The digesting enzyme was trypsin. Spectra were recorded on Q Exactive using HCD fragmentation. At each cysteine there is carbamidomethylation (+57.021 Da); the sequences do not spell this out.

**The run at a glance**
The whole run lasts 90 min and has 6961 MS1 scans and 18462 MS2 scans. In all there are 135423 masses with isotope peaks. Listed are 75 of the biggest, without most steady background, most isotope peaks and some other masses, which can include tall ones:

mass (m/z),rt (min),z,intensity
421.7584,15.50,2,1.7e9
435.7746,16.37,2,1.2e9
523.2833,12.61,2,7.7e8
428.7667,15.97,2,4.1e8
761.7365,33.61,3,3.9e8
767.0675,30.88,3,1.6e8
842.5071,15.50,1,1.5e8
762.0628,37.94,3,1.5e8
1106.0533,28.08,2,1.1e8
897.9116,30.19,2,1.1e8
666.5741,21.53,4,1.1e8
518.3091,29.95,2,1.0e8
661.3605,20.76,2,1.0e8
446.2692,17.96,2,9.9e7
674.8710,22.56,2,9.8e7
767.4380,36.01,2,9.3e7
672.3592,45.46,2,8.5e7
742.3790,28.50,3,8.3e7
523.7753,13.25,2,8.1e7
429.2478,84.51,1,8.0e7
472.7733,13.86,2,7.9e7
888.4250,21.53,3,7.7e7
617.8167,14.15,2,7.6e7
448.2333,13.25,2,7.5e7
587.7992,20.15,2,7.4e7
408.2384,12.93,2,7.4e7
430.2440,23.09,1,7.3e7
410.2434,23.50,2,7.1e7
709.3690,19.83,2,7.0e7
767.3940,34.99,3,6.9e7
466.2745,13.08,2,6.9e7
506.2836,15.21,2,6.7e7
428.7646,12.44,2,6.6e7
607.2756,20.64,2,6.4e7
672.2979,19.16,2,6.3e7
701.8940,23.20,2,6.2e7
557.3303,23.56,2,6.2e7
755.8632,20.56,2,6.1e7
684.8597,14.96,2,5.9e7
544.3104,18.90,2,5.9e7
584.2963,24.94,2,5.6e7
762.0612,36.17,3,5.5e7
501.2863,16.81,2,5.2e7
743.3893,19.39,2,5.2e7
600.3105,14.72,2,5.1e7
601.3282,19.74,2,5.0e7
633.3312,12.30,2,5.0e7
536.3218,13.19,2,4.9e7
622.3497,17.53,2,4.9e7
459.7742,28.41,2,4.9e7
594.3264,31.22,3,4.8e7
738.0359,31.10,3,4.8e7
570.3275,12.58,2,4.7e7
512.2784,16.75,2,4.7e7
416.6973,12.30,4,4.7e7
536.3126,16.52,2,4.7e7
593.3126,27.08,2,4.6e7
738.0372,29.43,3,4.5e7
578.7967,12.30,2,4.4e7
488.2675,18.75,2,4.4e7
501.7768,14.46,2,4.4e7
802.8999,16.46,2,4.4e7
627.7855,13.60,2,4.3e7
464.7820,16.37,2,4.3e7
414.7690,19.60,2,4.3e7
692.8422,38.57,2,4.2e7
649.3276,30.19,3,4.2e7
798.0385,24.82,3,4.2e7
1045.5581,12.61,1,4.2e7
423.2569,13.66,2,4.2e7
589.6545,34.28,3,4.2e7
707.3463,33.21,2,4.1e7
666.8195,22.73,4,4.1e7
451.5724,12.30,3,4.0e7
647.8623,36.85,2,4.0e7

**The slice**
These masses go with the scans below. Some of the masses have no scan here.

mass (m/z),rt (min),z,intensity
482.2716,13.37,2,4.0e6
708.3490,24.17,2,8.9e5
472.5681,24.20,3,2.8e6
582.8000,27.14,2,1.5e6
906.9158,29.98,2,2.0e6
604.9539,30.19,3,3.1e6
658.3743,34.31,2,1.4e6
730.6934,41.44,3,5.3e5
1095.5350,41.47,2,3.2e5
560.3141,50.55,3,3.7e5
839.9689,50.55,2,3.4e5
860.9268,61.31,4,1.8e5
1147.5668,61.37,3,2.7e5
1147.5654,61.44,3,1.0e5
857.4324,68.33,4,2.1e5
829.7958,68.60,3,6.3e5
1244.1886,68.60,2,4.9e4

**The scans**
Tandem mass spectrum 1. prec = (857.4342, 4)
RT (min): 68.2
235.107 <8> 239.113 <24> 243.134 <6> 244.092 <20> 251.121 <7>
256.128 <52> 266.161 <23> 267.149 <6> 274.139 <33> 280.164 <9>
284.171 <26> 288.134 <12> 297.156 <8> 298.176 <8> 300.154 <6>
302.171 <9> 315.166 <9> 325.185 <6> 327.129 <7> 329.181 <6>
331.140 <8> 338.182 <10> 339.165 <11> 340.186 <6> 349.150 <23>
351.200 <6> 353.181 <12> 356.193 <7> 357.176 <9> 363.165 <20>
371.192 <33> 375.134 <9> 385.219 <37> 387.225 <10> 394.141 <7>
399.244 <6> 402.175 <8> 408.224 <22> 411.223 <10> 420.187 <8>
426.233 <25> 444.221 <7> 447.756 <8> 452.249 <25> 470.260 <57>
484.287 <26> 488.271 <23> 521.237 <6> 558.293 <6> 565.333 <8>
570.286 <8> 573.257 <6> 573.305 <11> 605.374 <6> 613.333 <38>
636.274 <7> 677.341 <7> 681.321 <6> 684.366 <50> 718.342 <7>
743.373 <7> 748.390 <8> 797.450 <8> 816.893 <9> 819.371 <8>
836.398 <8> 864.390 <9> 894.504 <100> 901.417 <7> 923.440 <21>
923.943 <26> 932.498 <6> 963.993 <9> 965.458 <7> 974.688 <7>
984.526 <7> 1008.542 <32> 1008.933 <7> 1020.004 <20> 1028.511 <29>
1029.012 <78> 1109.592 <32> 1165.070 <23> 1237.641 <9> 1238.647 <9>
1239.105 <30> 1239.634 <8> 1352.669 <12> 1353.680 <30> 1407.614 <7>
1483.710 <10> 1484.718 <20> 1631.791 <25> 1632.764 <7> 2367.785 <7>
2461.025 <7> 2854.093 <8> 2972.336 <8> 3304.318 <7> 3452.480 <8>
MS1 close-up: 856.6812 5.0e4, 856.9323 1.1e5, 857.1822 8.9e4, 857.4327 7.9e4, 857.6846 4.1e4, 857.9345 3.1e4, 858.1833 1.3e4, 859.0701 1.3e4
Fragment annotation: y2 +HK (284.171); y3 +T (385.219); y4 +V (484.287); y5 +E (613.333); y6 +A (684.366); y7 +L (797.450); y8 +P (894.504); y8 2+ (447.756); y9 +N (1008.542); y10 +T (1109.592); y11 +Q (1237.641); y12 +D (1352.669); y13 +M (1483.710); y16 2+ +SQF (923.440); y18 2+ +PL (1028.511); b3 +TIS (302.171); b5 +SV (488.271); y2-H2O (266.161); y18-NH3 2+ (1020.004); b4-H2O (371.192); b5-H2O (470.260); int(SSV-H2O) (256.128); int(SSV) (274.139); int(PLS-H2O) (280.164); int(INS-H2O) (297.156); int(PLS) (298.176); int(AEV) (300.154); int(INS) (315.166); int(NPL) (325.185); int(LSQ) (329.181); int(NSF-H2O) (331.140); int(VTH) (338.182); int(NSF) (349.150); int(SQF) (363.165); int(MDQ) (375.134); int(ISSV) (387.225); int(FMD) (394.141); int(PLAE) (411.223); int(FGTN) (420.187); int(TNPL) (426.233); int(PLSQF) (573.305); y16 2+ M+1 (923.943); y18 2+ M+1 (1029.012); y11 M+1 (1238.647); y12 M+1 (1353.680); y13 M+1 (1484.718)
Best match: TISSVINSFFGTNPLSQFMDQTNPLAEVTHK isolated at M+3, toss-up, 50% / TISSVINSFFGTNPLSQFMDQ(+0.98)TNPLAEVTHK isolated at M+2, long shot, 30% / TISSVINSFFGTN(+0.98)PLSQFMDQTNPLAEVTHK isolated at M+2, long shot, 10%

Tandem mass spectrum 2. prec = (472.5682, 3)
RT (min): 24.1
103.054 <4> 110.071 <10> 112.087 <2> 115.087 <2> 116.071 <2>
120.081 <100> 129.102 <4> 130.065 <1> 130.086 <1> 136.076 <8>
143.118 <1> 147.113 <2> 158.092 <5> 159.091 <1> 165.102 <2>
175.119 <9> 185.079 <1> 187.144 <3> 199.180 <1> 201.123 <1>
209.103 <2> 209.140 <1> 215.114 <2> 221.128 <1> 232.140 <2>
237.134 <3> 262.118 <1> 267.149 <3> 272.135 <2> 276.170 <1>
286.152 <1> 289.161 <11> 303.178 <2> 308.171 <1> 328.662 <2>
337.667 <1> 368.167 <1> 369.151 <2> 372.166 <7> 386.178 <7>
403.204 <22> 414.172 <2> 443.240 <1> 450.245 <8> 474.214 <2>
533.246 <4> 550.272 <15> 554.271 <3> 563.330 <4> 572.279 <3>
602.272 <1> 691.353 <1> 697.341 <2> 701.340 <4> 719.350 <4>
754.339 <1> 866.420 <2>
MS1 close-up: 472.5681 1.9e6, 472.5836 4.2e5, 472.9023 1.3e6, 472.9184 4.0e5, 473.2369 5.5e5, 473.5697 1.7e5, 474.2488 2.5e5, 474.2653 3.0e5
Fragment annotation: y1 +R (175.119); y2 +G (232.140); y3 +G (289.161); y4 +N (403.204); y5 +F (550.272); y6 +F (697.341); b3 +YAH (372.166); b5 +VT (572.279); b6 +F (719.350); b7 +F (866.420); y1-NH3 (158.092); y2-NH3 (215.114); y3-NH3 (272.135); y4-NH3 (386.178); y5-NH3 (533.246); b5-H2O (554.271); b6-H2O (701.340); a6 (691.353); int(VT) (201.123); int(AH) (209.103); int(HV-CO) (209.140); int(HV) (237.134); int(FN) (262.118); int(AHV) (308.171); imm H (110.071); imm R-NH3 (112.087); imm F (120.081); imm Y (136.076)
Best match: YAHVTFFFNGGR, near certain, 99%

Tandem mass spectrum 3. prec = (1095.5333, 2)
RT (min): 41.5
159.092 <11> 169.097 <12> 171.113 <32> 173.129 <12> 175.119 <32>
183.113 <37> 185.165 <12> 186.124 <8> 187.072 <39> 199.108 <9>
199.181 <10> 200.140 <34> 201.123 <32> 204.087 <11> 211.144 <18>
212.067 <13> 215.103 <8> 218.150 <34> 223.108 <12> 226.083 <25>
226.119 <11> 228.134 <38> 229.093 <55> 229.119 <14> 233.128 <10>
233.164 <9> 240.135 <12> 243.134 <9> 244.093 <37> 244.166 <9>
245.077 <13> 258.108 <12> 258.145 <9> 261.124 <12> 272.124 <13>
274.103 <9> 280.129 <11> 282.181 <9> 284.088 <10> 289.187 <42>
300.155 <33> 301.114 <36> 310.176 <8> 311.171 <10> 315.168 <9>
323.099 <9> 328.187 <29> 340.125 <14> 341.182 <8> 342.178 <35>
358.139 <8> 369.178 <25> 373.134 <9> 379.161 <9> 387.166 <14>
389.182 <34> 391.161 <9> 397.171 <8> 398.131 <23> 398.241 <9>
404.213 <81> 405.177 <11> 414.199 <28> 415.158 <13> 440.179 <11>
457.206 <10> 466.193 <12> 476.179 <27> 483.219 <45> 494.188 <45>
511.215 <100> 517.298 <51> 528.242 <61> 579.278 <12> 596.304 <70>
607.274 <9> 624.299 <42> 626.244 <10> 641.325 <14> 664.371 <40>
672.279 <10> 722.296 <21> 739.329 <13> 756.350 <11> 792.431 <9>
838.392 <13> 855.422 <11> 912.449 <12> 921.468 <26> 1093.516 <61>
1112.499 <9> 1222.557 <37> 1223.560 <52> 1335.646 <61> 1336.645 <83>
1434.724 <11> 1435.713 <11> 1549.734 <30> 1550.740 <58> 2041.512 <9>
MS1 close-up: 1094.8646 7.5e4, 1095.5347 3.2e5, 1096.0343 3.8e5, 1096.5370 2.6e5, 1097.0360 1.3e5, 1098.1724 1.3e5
Fragment annotation: y2 +AK (218.150); y3 +A (289.187); y4 +D (404.213); y5 +I (517.298); y6 +F (664.371); y7 +Q (792.431); y8 +E (921.468); y10 +GD (1093.516); y11 +E (1222.557); y12 +L (1335.646); y13 +V (1434.724); y14 +D (1549.734); b2 +LG (171.113); b3 +E (300.155); b4 +N (414.199); b5 +N (528.242); b6 +I (641.325); b7 +D (756.350); b8 +V (855.422); y2-H2O (200.140); y2-NH3 (201.123); b4-NH3 (397.171); b5-NH3 (511.215); b6-NH3 (624.299); b7-NH3 (739.329); b8-NH3 (838.392); int(DAA) (258.108); int(GEN) (301.114); int(IDV) (328.187); int(ENN-H2O) (340.125); int(NNI) (342.178); int(ENN) (358.139); int(DEQ) (373.134); int(EQF-H2O) (387.166); int(EQF) (405.177); int(GENN) (415.158); int(NNID) (457.206); y11 M+1 (1223.560); y12 M+1 (1336.645)
Best match: LGENNIDVLEGDEQFIDAAK, near certain, 99%

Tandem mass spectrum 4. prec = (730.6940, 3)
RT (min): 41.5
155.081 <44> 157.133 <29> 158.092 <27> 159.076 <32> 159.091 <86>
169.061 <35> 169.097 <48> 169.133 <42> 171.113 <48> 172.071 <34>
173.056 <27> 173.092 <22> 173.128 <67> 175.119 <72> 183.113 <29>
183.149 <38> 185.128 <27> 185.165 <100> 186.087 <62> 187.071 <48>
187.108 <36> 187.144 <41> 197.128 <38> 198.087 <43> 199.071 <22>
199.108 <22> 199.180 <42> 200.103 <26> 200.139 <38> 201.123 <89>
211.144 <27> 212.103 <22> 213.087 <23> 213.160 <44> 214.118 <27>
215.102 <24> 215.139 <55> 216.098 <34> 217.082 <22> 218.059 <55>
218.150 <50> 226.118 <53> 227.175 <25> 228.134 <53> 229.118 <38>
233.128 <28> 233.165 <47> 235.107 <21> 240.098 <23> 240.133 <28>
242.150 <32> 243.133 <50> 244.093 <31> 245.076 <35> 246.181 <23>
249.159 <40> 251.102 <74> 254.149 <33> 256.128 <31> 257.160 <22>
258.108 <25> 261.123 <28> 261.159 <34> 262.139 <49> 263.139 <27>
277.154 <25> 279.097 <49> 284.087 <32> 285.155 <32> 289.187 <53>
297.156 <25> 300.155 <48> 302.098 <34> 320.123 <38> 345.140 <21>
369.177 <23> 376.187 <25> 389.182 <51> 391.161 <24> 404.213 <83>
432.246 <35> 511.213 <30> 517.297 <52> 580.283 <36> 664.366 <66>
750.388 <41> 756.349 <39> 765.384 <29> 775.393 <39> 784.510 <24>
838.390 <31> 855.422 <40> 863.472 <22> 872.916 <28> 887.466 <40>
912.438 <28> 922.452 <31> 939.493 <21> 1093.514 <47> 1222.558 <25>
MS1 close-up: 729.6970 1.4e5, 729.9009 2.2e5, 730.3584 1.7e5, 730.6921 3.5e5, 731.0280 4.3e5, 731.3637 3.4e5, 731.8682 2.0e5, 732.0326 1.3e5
The same neutral mass as scan 3, at another charge and at about the same time. Recurring here: that scan's b8, y2, y3, y4, y5, y6, y10 and y11.
Fragment annotation: y2 +AK (218.150); y3 +A (289.187); y4 +D (404.213); y5 +I (517.297); y6 +F (664.366); y10 (1093.514); y11 +E (1222.558); b2 +LG (171.113); b3 +E (300.155); b7 (756.349); b8 +V (855.422); y2-H2O (200.139); y2-NH3 (201.123); y7-NH3 (775.393); b5-NH3 (511.213); b8-NH3 (838.390)
Best match: LGENNIDVLEGDEQFIDAAK, near certain, 99%

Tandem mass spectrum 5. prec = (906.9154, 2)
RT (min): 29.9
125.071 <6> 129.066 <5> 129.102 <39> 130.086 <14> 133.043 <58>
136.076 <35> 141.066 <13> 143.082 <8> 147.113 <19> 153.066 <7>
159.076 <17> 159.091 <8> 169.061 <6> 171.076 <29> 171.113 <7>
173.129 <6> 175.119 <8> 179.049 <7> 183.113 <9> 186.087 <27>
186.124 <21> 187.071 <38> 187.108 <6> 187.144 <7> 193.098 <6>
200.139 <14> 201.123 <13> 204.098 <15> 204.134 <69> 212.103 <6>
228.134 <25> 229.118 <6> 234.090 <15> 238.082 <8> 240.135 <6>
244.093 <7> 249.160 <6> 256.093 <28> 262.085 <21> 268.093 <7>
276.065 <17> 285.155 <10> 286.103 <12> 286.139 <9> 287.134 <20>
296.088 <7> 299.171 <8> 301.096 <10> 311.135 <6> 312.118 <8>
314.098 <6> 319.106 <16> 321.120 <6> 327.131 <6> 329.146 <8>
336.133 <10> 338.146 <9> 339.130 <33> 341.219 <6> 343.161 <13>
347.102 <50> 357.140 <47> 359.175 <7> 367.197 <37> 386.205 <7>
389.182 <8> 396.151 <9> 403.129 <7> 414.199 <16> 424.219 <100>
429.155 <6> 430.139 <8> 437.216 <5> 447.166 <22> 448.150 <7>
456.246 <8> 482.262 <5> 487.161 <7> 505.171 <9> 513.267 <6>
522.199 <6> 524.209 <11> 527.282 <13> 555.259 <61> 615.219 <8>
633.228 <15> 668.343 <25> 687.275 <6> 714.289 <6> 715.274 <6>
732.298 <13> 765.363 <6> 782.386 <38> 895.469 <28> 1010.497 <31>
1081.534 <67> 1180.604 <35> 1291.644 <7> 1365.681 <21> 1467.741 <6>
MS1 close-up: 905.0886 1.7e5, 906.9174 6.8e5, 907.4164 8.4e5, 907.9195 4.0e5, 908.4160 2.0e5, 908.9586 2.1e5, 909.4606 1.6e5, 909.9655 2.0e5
Fragment annotation: y1 +K (147.113); y2 +G (204.134); y3 +Y (367.197); y4 +G (424.219); y5 +M (555.259); y6 +L (668.343); y7 +N (782.386); y8 +I (895.469); y9 +D (1010.497); y10 +A (1081.534); y11 +V (1180.604); y13 +GQ (1365.681); b2 +AD (187.071); b3 +C (347.102); b4 +T (448.150); b5 +G (505.171); b6 +Q (633.228); b7 +V (732.298); y1-H2O (129.102); y1-NH3 (130.086); y2-H2O (186.124); y2-NH3 (187.108); y7-NH3 (765.363); y12-NH3 (1291.644); b2-H2O (169.061); b4-H2O (430.139); b5-H2O (487.161); b6-H2O (615.219); b7-H2O (714.289); b7-NH3 (715.274); a2 (159.076); a3 (319.106); int(VA) (171.113); int(GQ) (186.087); int(QV-CO) (200.139); int(DI-CO) (201.123); int(QV) (228.134); int(DI) (229.118); int(CT-CO) (234.090); int(CT) (262.085); int(DC) (276.065); int(GQV) (285.155); int(VAD) (286.139); int(TGQ) (287.134); int(QVA) (299.171); int(INL) (341.219); int(DIN) (343.161); int(NLM) (359.175); int(TGQV) (386.205); int(QVAD) (414.199); int(CTGQ) (447.166); int(DINL) (456.246); imm C(cam) (133.043); imm Y (136.076)
Best match: ADCTGQVADINLMGYGK, near certain, 99%

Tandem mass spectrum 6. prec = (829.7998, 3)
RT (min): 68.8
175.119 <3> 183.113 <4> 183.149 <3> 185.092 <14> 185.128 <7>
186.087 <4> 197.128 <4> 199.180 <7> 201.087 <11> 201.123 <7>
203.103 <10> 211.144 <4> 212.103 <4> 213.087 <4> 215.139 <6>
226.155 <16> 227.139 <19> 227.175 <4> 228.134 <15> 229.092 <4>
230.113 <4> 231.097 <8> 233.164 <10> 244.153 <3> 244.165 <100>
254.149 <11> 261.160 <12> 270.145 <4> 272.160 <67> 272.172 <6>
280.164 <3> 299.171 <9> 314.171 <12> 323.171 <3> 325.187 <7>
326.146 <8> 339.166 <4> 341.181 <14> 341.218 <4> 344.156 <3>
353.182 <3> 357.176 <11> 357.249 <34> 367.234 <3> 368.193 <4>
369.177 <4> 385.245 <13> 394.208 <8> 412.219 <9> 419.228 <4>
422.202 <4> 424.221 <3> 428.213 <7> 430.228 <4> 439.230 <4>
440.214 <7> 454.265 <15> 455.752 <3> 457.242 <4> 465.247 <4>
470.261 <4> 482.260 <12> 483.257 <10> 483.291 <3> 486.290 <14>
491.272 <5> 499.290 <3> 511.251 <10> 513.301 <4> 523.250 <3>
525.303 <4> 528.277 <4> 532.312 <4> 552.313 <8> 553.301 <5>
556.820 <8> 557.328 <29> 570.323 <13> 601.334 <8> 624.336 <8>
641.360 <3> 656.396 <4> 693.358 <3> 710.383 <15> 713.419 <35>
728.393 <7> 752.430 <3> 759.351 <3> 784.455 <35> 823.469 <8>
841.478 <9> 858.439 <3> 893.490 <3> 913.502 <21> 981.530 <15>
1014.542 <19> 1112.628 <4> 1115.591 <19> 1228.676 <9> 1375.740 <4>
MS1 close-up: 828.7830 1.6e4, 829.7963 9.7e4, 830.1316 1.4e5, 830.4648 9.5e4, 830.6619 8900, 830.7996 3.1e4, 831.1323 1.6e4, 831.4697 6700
Fragment annotation: y2 +PK (244.165); y3 +L (357.249); y4 +E (486.290); y5 +A (557.328); y6 +V (656.396); y7 +G (713.419); y8 +A (784.455); y9 +E (913.502); y10 +T (1014.542); y11 +T (1115.591); y12 +L (1228.676); y13 +F (1375.740); b3 +SAL (272.160); b4 +L (385.245); b5 +N (499.290); b6 +A (570.323); b7 +A (641.360); b8 +S (728.393); b9 +I (841.478); b12 +SAL (1112.628); y2-H2O (226.155); y2-NH3 (227.139); b3-H2O (254.149); b4-H2O (367.234); b5-NH3 (482.260); b6-H2O (552.313); b6-NH3 (553.301); b7-NH3 (624.336); b8-H2O (710.383); b9-H2O (823.469); b11-H2O (981.530); int(SI-H2O) (183.113); int(LP-CO) (183.149); int(TT-H2O) (185.092); int(AL) (185.128); int(NA) (186.087); int(LT-H2O) (197.128); int(LL-CO) (199.180); int(EA) (201.087); int(SI) (201.123); int(TT) (203.103); int(LP) (211.144); int(AAS-H2O) (212.103); int(TE-H2O) (213.087); int(LT) (215.139); int(LL) (227.175); int(LN) (228.134); int(AAS) (230.113); int(TE) (231.097); int(LF-CO) (233.164); int(LF) (261.160); int(LNA) (299.171); int(AEL) (314.171); int(LLN) (341.218); int(NAAS) (344.156); int(EAGV) (357.176); int(SALF) (419.228)
Best match: SALLNAASISALFLTTEAGVAELPK, near certain, 98%

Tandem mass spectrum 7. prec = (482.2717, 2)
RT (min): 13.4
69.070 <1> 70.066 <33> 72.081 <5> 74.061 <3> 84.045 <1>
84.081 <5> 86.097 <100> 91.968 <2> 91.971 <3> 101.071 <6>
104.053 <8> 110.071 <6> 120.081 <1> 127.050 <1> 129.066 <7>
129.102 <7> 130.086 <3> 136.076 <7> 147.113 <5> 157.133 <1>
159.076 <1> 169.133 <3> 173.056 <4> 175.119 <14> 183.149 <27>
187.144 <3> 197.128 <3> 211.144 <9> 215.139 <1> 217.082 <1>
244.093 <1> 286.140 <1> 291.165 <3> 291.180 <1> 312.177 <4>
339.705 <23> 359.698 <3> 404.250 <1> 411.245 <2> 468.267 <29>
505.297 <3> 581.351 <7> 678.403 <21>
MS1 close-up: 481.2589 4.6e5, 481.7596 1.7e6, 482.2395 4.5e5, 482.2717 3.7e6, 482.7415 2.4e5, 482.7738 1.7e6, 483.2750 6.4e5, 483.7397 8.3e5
Fragment annotation: y1 +R (175.119); y2 +H (312.177); y3 +V (411.245); y4 +G (468.267); y5 +I (581.351); y5 2+ (291.180); y6 +P (678.403); y6 2+ (339.705); b2 +GD (173.056); b3 +I (286.140); int(IP-CO) (183.149); int(IP) (211.144); imm P (70.066); imm V (72.081); imm L/I (86.097); imm H (110.071)
Best match: GDIPIGVHR, near certain, 99%

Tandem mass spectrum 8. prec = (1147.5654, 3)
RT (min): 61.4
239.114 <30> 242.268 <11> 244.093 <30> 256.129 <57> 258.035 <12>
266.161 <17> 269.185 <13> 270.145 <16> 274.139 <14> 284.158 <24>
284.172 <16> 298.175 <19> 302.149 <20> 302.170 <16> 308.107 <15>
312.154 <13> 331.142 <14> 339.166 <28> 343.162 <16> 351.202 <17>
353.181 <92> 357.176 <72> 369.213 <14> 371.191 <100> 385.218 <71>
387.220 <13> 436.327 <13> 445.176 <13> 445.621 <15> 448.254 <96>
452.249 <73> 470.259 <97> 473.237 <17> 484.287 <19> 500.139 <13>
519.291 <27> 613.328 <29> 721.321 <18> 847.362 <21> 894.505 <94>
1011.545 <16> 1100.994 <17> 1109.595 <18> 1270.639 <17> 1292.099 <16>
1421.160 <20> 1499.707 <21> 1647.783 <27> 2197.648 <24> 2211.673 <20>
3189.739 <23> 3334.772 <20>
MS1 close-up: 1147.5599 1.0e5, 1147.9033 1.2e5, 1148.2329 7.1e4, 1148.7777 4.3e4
Fragment annotation: y2 +HK (284.172); y3 +T (385.218); y4 +V (484.287); y5 +E (613.328); y8 +PLA (894.505); y10 +TN (1109.595); y13 +M(+15.99)DQ (1499.707); b3 +TIS (302.170); y2-H2O (266.161); b3-H2O (284.158); b4-H2O (371.191); b5-H2O (470.259); int(SSV-H2O) (256.129); int(SSV) (274.139); int(PLS) (298.175); int(ISSV) (387.220)
Best match: TISSVINSFFGTNPLSQFM(+15.99)DQTNPLAEVTHK isolated at M+1, toss-up, 40% / TISSVIN(+0.98)SFFGTNPLSQFM(+15.99)DQTNPLAEVTHK, long shot, 25% / TISSVINSFFGTN(+0.98)PLSQFM(+15.99)DQTNPLAEVTHK, long shot, 15%

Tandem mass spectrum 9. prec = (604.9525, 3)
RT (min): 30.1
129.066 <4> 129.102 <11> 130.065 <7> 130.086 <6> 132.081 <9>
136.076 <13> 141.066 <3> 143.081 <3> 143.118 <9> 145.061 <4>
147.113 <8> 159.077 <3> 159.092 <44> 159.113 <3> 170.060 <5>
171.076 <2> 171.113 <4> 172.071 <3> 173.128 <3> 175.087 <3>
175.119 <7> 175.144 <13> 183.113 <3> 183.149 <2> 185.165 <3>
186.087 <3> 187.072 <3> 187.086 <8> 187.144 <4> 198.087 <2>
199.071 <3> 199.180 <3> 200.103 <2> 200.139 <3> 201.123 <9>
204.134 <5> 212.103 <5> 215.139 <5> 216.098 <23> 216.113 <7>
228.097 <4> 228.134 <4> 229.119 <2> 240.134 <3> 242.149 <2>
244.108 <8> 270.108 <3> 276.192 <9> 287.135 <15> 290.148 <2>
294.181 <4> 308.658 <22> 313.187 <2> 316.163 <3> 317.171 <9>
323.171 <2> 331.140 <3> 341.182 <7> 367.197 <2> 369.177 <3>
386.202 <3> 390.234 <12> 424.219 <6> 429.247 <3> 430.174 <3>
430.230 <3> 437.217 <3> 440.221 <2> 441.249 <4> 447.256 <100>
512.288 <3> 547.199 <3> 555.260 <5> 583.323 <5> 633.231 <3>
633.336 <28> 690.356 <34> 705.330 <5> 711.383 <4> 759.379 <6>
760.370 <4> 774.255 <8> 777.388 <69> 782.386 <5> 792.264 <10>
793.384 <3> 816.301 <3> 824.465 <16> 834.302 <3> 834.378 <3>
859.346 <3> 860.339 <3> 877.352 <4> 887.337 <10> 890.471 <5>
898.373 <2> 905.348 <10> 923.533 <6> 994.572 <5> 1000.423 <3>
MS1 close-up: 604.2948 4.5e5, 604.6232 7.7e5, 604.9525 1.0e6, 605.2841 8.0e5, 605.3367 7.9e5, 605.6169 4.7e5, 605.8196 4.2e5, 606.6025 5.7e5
The same neutral mass as scan 5, in a different charge state and at about the same time. Recurring here: scan 5's b2, b6, y1, y2, y3, y4, y5 and y7.
Fragment annotation: y1 +K (147.113); y2 +G (204.134); y3 +Y (367.197); y4 +G (424.219); y5 +M (555.260); y7 +NL (782.386); b2 +AD (187.072); b6 (633.231); y1-H2O (129.102); y1-NH3 (130.086); a2 (159.077); imm Y (136.076)
Best match: ADCTGQVADINLMGYGK, very likely, 90%

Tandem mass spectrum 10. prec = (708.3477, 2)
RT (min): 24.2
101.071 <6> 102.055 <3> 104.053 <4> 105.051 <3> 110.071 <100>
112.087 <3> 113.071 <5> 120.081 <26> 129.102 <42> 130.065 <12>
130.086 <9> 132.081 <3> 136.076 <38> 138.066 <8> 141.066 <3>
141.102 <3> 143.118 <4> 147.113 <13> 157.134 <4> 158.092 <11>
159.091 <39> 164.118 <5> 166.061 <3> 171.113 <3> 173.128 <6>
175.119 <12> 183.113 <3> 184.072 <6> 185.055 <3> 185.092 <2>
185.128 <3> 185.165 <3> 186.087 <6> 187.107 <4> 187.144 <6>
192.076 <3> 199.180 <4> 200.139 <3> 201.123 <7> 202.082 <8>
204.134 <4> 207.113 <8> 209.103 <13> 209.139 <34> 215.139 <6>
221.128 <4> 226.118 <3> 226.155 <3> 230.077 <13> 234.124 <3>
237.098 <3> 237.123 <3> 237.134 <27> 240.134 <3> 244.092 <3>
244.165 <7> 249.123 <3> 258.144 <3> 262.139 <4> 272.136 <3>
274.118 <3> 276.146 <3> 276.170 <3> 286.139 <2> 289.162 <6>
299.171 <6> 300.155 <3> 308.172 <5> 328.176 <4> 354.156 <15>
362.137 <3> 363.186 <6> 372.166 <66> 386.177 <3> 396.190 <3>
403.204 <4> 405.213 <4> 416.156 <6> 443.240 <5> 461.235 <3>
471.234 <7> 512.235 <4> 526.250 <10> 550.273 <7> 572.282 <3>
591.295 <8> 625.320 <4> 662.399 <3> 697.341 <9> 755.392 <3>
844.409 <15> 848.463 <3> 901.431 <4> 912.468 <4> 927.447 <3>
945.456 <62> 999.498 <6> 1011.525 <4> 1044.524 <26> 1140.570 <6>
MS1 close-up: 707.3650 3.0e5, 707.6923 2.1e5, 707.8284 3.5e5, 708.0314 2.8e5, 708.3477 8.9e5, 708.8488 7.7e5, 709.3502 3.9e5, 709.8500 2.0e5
The same neutral mass as scan 2, in a different charge state and at about the same time. Recurring here: scan 2's b3, b5, y1, y3, y4, y5 and y6.
Fragment annotation: y1 +R (175.119); y3 +GG (289.162); y4 +N (403.204); y5 +F (550.273); y6 +F (697.341); y7 +F (844.409); y8 +T (945.456); y9 +V (1044.524); y10 2+ +H (591.295); b3 +YAH (372.166); b4 +V (471.234); b5 +T (572.282); y1-NH3 (158.092); y3-NH3 (272.136); y4-NH3 (386.177); y8-H2O (927.447); b3-H2O (354.156); a2 (207.113); a4 (443.240); int(VT-CO) (173.128); int(VT-H2O) (183.113); int(VT) (201.123); int(AH) (209.103); int(HV-CO) (209.139); int(TF-CO) (221.128); int(HV) (237.134); int(TF) (249.123); int(AHV) (308.172); int(TFF) (396.190); imm H (110.071); imm R-NH3 (112.087); imm F (120.081); imm Y (136.076)
Best match: YAHVTFFFNGGR, near certain, 99%

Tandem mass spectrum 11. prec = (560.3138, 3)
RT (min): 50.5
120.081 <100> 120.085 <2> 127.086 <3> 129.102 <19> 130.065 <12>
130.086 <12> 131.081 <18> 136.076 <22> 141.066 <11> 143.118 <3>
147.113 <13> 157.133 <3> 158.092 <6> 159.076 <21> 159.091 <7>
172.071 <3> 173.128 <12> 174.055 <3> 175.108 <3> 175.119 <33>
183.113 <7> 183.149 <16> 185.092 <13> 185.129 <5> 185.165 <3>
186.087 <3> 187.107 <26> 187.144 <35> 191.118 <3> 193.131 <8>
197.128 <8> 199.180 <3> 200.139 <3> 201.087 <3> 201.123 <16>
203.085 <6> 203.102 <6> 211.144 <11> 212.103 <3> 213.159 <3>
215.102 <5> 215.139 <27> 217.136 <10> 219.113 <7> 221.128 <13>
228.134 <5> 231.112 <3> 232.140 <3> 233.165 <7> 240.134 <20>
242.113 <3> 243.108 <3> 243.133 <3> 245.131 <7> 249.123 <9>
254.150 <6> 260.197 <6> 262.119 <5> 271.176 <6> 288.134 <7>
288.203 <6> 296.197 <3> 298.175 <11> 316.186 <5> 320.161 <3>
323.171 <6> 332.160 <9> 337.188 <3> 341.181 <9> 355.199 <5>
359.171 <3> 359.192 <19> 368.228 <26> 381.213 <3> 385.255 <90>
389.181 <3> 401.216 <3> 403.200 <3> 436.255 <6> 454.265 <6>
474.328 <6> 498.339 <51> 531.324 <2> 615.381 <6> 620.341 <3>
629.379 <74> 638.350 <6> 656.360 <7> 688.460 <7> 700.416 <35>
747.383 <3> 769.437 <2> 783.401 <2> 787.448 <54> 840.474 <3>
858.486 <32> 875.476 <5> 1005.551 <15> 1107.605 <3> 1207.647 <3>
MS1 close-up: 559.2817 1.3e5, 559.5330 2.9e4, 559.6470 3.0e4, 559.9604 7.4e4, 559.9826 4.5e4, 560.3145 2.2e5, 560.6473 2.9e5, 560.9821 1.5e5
Fragment annotation: y1 +R (175.119); y2 +I (288.203); y3 +P (385.255); y3 2+ (193.131); y4 +L (498.339); y5 +M (629.379); y6 +A (700.416); y7 +S (787.448); y8 +A (858.486); y9 +F (1005.551); y11 +TT (1207.647); b2 +GT (159.076); b4 +VT (359.192); y1-NH3 (158.092); y2-NH3 (271.176); y3-NH3 (368.228); y7-H2O (769.437); y8-H2O (840.474); b2-H2O (141.066); b3-H2O (240.134); b4-H2O (341.181); b5-H2O (454.265); b7-H2O (656.360); a2 (131.081); int(TV-CO) (173.128); int(TT-CO) (175.108); int(TV-H2O) (183.113); int(LP-CO) (183.149); int(TT-H2O) (185.092); int(TL-CO) (187.144); int(FA-CO) (191.118); int(TL-H2O) (197.128); int(TV) (201.123); int(AM) (203.085); int(TT) (203.102); int(LP) (211.144); int(TL) (215.139); int(ML-CO) (217.136); int(FA) (219.113); int(TF-CO) (221.128); int(TF-H2O) (231.112); int(ML) (245.131); int(TF) (249.123); int(TLT-H2O) (298.175); int(TLT) (316.186); int(TFA) (320.161); int(SAML) (403.200); imm F (120.081)
Best match: GTVTLTTFASAMLPIR, near certain, 99%

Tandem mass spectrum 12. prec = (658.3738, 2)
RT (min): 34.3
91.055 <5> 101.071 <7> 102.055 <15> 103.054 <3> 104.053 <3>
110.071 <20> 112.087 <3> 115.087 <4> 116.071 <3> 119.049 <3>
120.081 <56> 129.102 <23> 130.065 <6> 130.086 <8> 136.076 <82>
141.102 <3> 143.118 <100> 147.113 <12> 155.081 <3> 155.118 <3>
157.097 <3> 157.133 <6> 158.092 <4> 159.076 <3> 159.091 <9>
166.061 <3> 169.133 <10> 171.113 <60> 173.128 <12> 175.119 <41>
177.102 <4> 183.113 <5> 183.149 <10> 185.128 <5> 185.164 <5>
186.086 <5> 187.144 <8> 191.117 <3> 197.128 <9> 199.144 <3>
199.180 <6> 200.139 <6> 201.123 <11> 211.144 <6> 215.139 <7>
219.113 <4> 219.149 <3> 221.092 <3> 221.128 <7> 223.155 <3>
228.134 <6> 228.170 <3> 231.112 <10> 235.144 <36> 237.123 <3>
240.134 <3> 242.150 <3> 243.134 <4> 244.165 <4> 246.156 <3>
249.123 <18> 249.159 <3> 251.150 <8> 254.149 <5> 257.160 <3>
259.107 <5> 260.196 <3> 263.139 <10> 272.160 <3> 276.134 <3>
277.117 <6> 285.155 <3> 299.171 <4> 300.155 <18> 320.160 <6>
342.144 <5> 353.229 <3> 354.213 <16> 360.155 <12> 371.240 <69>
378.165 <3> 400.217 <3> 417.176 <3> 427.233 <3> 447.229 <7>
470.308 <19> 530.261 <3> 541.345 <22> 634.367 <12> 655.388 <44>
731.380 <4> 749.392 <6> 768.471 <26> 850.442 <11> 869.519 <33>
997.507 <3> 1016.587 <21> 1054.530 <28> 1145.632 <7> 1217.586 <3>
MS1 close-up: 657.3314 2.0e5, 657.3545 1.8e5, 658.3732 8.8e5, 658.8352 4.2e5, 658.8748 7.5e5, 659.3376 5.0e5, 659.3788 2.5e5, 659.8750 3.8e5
Fragment annotation: y1 +R (175.119); y3 +PV (371.240); y4 +V (470.308); y5 +A (541.345); y6 +N (655.388); y7 +L (768.471); y8 +T (869.519); y9 +F (1016.587); y10 +E (1145.632); b2 +GI (171.113); b3 +E (300.155); y1-NH3 (158.092); y2-NH3 (257.160); y3-H2O (353.229); y3-NH3 (354.213); b5-H2O (530.261); a2 (143.118); a3 (272.160); int(VP-CO) (169.133); int(NA) (186.086); int(TL-CO) (187.144); int(VP) (197.128); int(LN-CO) (200.139); int(TL) (215.139); int(FT-CO) (221.128); int(LN) (228.134); int(FT-H2O) (231.112); int(IE) (243.134); int(FT) (249.123); int(EF-H2O) (259.107); int(EF) (277.117); int(NAV) (285.155); int(LNA) (299.171); int(EFT-H2O) (360.155); int(EFT) (378.165); int(TLNA) (400.217); imm E (102.055); imm R-NH3 (112.087); imm F (120.081)
Best match: GIEFTLNAVPVR, near certain, 99%
Probably mixed in: VYGFTDFQIAR (2+), giving y2 (246.156); b2 (263.139); b3 (320.160); y5 (634.367); y6 (749.392); y7 (850.442); y8 (997.507); y9 (1054.530); y10 (1217.586)

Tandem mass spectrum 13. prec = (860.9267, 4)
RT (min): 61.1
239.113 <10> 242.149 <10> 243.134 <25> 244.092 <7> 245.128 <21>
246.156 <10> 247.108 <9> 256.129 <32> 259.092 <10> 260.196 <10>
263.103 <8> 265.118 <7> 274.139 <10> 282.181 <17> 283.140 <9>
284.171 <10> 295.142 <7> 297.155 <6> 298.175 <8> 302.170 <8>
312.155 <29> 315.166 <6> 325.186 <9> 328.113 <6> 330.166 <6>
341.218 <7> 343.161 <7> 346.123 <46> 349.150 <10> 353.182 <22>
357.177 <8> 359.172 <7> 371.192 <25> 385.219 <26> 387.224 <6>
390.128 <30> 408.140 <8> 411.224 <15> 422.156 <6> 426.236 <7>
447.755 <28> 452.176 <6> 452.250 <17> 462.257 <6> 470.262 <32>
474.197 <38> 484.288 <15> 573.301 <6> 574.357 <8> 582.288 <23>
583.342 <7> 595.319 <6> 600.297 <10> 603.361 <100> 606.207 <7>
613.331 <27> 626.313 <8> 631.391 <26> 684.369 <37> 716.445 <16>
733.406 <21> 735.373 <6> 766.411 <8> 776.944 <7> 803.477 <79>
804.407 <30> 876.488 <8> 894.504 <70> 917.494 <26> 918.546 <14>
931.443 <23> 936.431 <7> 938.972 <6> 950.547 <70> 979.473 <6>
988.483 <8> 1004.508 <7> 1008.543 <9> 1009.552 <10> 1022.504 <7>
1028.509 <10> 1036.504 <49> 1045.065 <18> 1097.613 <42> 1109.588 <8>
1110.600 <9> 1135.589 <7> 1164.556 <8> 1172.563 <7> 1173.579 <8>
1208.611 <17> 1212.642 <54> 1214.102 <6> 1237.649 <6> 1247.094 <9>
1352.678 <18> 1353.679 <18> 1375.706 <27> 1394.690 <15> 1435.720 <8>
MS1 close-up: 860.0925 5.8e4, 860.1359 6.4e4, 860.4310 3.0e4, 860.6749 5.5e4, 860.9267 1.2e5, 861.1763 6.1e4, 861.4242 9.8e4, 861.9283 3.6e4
Fragment annotation: y2 +HK (284.171); y3 +T (385.219); y4 +V (484.288); y5 +E (613.331); y6 +A (684.369); y8 +PL (894.504); y8 2+ (447.755); y9 +N (1008.543); y10 +T (1109.588); y11 +Q (1237.649); y12 +D (1352.678); y16 2+ (931.443); y18 2+ +PL (1036.504); y21 2+ +GTN (1172.563); b3 +TIS (302.170); y5-H2O (595.319); y8-H2O (876.488); y13-CH4SO (1435.720); y17-NH3 2+ (979.473); y18-CH4SO 2+ (1004.508); b4-H2O (371.192); b5-H2O (470.262); b6-H2O (583.342); b11-H2O (1135.589); int(SSV-H2O) (256.129); int(SSV) (274.139); int(PLA) (282.181); int(INS-H2O) (297.155); int(PLS) (298.175); int(EVT-H2O) (312.155); int(INS) (315.166); int(NPL) (325.186); int(EVT) (330.166); int(NSF) (349.150); int(ISSV) (387.224); int(PLAE) (411.224); int(TNPL) (426.236); int(PLSQF) (573.301); y9 M+1 (1009.552); y10 M+1 (1110.600); y12 M+1 (1353.679)
Best match: TISSVINSFFGTNPLSQFM(+15.99)DQTNPLAEVTHK isolated at M+1, likely, 70% / TISSVIN(+0.98)SFFGTNPLSQFM(+15.99)DQTNPLAEVTHK, long shot, 15%

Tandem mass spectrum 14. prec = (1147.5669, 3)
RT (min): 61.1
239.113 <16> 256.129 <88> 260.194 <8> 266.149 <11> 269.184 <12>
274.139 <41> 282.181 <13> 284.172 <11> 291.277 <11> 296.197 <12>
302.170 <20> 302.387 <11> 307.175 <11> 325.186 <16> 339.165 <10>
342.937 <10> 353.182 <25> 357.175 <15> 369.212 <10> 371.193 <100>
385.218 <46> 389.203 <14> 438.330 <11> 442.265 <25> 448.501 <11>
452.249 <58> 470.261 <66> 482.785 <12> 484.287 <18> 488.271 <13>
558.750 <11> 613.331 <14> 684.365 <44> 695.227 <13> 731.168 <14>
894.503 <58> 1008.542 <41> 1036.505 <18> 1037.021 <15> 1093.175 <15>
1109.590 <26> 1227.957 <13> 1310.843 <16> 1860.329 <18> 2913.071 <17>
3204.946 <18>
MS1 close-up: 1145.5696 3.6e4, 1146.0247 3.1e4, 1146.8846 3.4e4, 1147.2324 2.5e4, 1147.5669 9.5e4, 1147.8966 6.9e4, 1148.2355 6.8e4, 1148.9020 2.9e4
Fragment annotation: y2 +HK (284.172); y3 +T (385.218); y4 +V (484.287); y5 +E (613.331); y6 +A (684.365); y8 +PL (894.503); y9 +N (1008.542); y10 +T (1109.590); y18 2+ (1036.505); b3 +TIS (302.170); b4 +S (389.203); b5 +V (488.271); b4-H2O (371.193); b5-H2O (470.261); int(TH) (239.113); int(SSV-H2O) (256.129); int(SSV) (274.139); int(PLA) (282.181); int(NPL) (325.186)
Best match: TISSVINSFFGTNPLSQFM(+15.99)DQTNPLAEVTHK isolated at M+1, toss-up, 60% / TISSVIN(+0.98)SFFGTNPLSQFM(+15.99)DQTNPLAEVTHK, long shot, 15% / TISSVINSFFGTN(+0.98)PLSQFM(+15.99)DQTNPLAEVTHK, long shot, 15%

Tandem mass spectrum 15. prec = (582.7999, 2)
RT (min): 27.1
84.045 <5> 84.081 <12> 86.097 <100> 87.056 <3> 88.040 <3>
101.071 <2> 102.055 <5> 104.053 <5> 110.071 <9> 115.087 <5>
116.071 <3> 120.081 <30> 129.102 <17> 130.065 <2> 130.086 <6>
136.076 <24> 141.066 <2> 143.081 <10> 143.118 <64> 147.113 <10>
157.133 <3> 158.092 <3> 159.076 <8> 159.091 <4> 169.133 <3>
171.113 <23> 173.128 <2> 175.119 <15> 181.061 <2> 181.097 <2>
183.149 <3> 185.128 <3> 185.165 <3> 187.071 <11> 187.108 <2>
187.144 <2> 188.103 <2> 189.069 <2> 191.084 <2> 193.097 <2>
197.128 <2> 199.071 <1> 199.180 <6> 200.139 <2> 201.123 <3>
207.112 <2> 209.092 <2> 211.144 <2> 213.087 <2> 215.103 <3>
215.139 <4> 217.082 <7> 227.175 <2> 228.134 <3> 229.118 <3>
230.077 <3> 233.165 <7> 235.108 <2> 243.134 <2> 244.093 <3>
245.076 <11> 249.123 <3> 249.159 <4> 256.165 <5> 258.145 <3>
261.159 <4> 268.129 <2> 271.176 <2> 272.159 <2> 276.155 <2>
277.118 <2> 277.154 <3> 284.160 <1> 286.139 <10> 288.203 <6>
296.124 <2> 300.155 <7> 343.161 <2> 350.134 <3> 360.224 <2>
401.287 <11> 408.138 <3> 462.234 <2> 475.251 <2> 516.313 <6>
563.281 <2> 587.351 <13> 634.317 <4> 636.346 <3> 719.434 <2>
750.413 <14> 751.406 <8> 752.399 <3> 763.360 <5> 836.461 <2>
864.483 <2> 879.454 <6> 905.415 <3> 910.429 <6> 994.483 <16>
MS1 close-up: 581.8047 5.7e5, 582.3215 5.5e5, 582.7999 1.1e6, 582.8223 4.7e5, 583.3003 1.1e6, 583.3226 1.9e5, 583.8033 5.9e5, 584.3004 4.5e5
Fragment annotation: y1 +R (175.119); y2 +L (288.203); y3 +L (401.287); y4 +D (516.313); y5 +A (587.351); y6 +Y (750.413); y7 +E (879.454); y8 +D (994.483); b2 +AV (171.113); b3 +D (286.139); y1-NH3 (158.092); y2-NH3 (271.176); b3-H2O (268.129); a2 (143.118); a3 (258.145); int(AD-CO) (159.076); int(AD) (187.071); int(VD-CO) (187.108); int(LL-CO) (199.180); int(DL-CO) (201.123); int(YA-CO) (207.112); int(VD) (215.103); int(DE-CO) (217.082); int(LL) (227.175); int(DL) (229.118); int(YA) (235.108); int(DE) (245.076); int(ADL) (300.155); int(YAD) (350.134); int(DEY) (408.138); imm E-H2O (84.045); imm L/I (86.097); imm D (88.040); imm E (102.055); imm Y (136.076)
Best match: AVDEYADLLR, near certain, 99%

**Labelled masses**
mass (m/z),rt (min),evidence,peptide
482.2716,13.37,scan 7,GDIPIGVHR
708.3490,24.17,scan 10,YAHVTFFFNGGR
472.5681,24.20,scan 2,YAHVTFFFNGGR
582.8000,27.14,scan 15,AVDEYADLLR
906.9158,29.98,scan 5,ADCTGQVADINLMGYGK
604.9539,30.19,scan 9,ADCTGQVADINLMGYGK
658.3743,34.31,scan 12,GIEFTLNAVPVR
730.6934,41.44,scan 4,LGENNIDVLEGDEQFIDAAK
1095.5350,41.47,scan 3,LGENNIDVLEGDEQFIDAAK
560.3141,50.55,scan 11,GTVTLTTFASAMLPIR
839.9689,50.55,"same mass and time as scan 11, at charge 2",GTVTLTTFASAMLPIR
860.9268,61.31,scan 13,TISSVINSFFGTNPLSQFM(+15.99)DQTNPLAEVTHK isolated at M+1 (uncertain)
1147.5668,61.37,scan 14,TISSVINSFFGTNPLSQFM(+15.99)DQTNPLAEVTHK isolated at M+1 (uncertain)
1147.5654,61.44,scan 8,TISSVINSFFGTNPLSQFM(+15.99)DQTNPLAEVTHK isolated at M+1 (only a guess)
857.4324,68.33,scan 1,TISSVINSFFGTNPLSQFMDQTNPLAEVTHK isolated at M+3 (uncertain)
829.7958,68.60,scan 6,SALLNAASISALFLTTEAGVAELPK
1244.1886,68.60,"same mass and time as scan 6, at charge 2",SALLNAASISALFLTTEAGVAELPK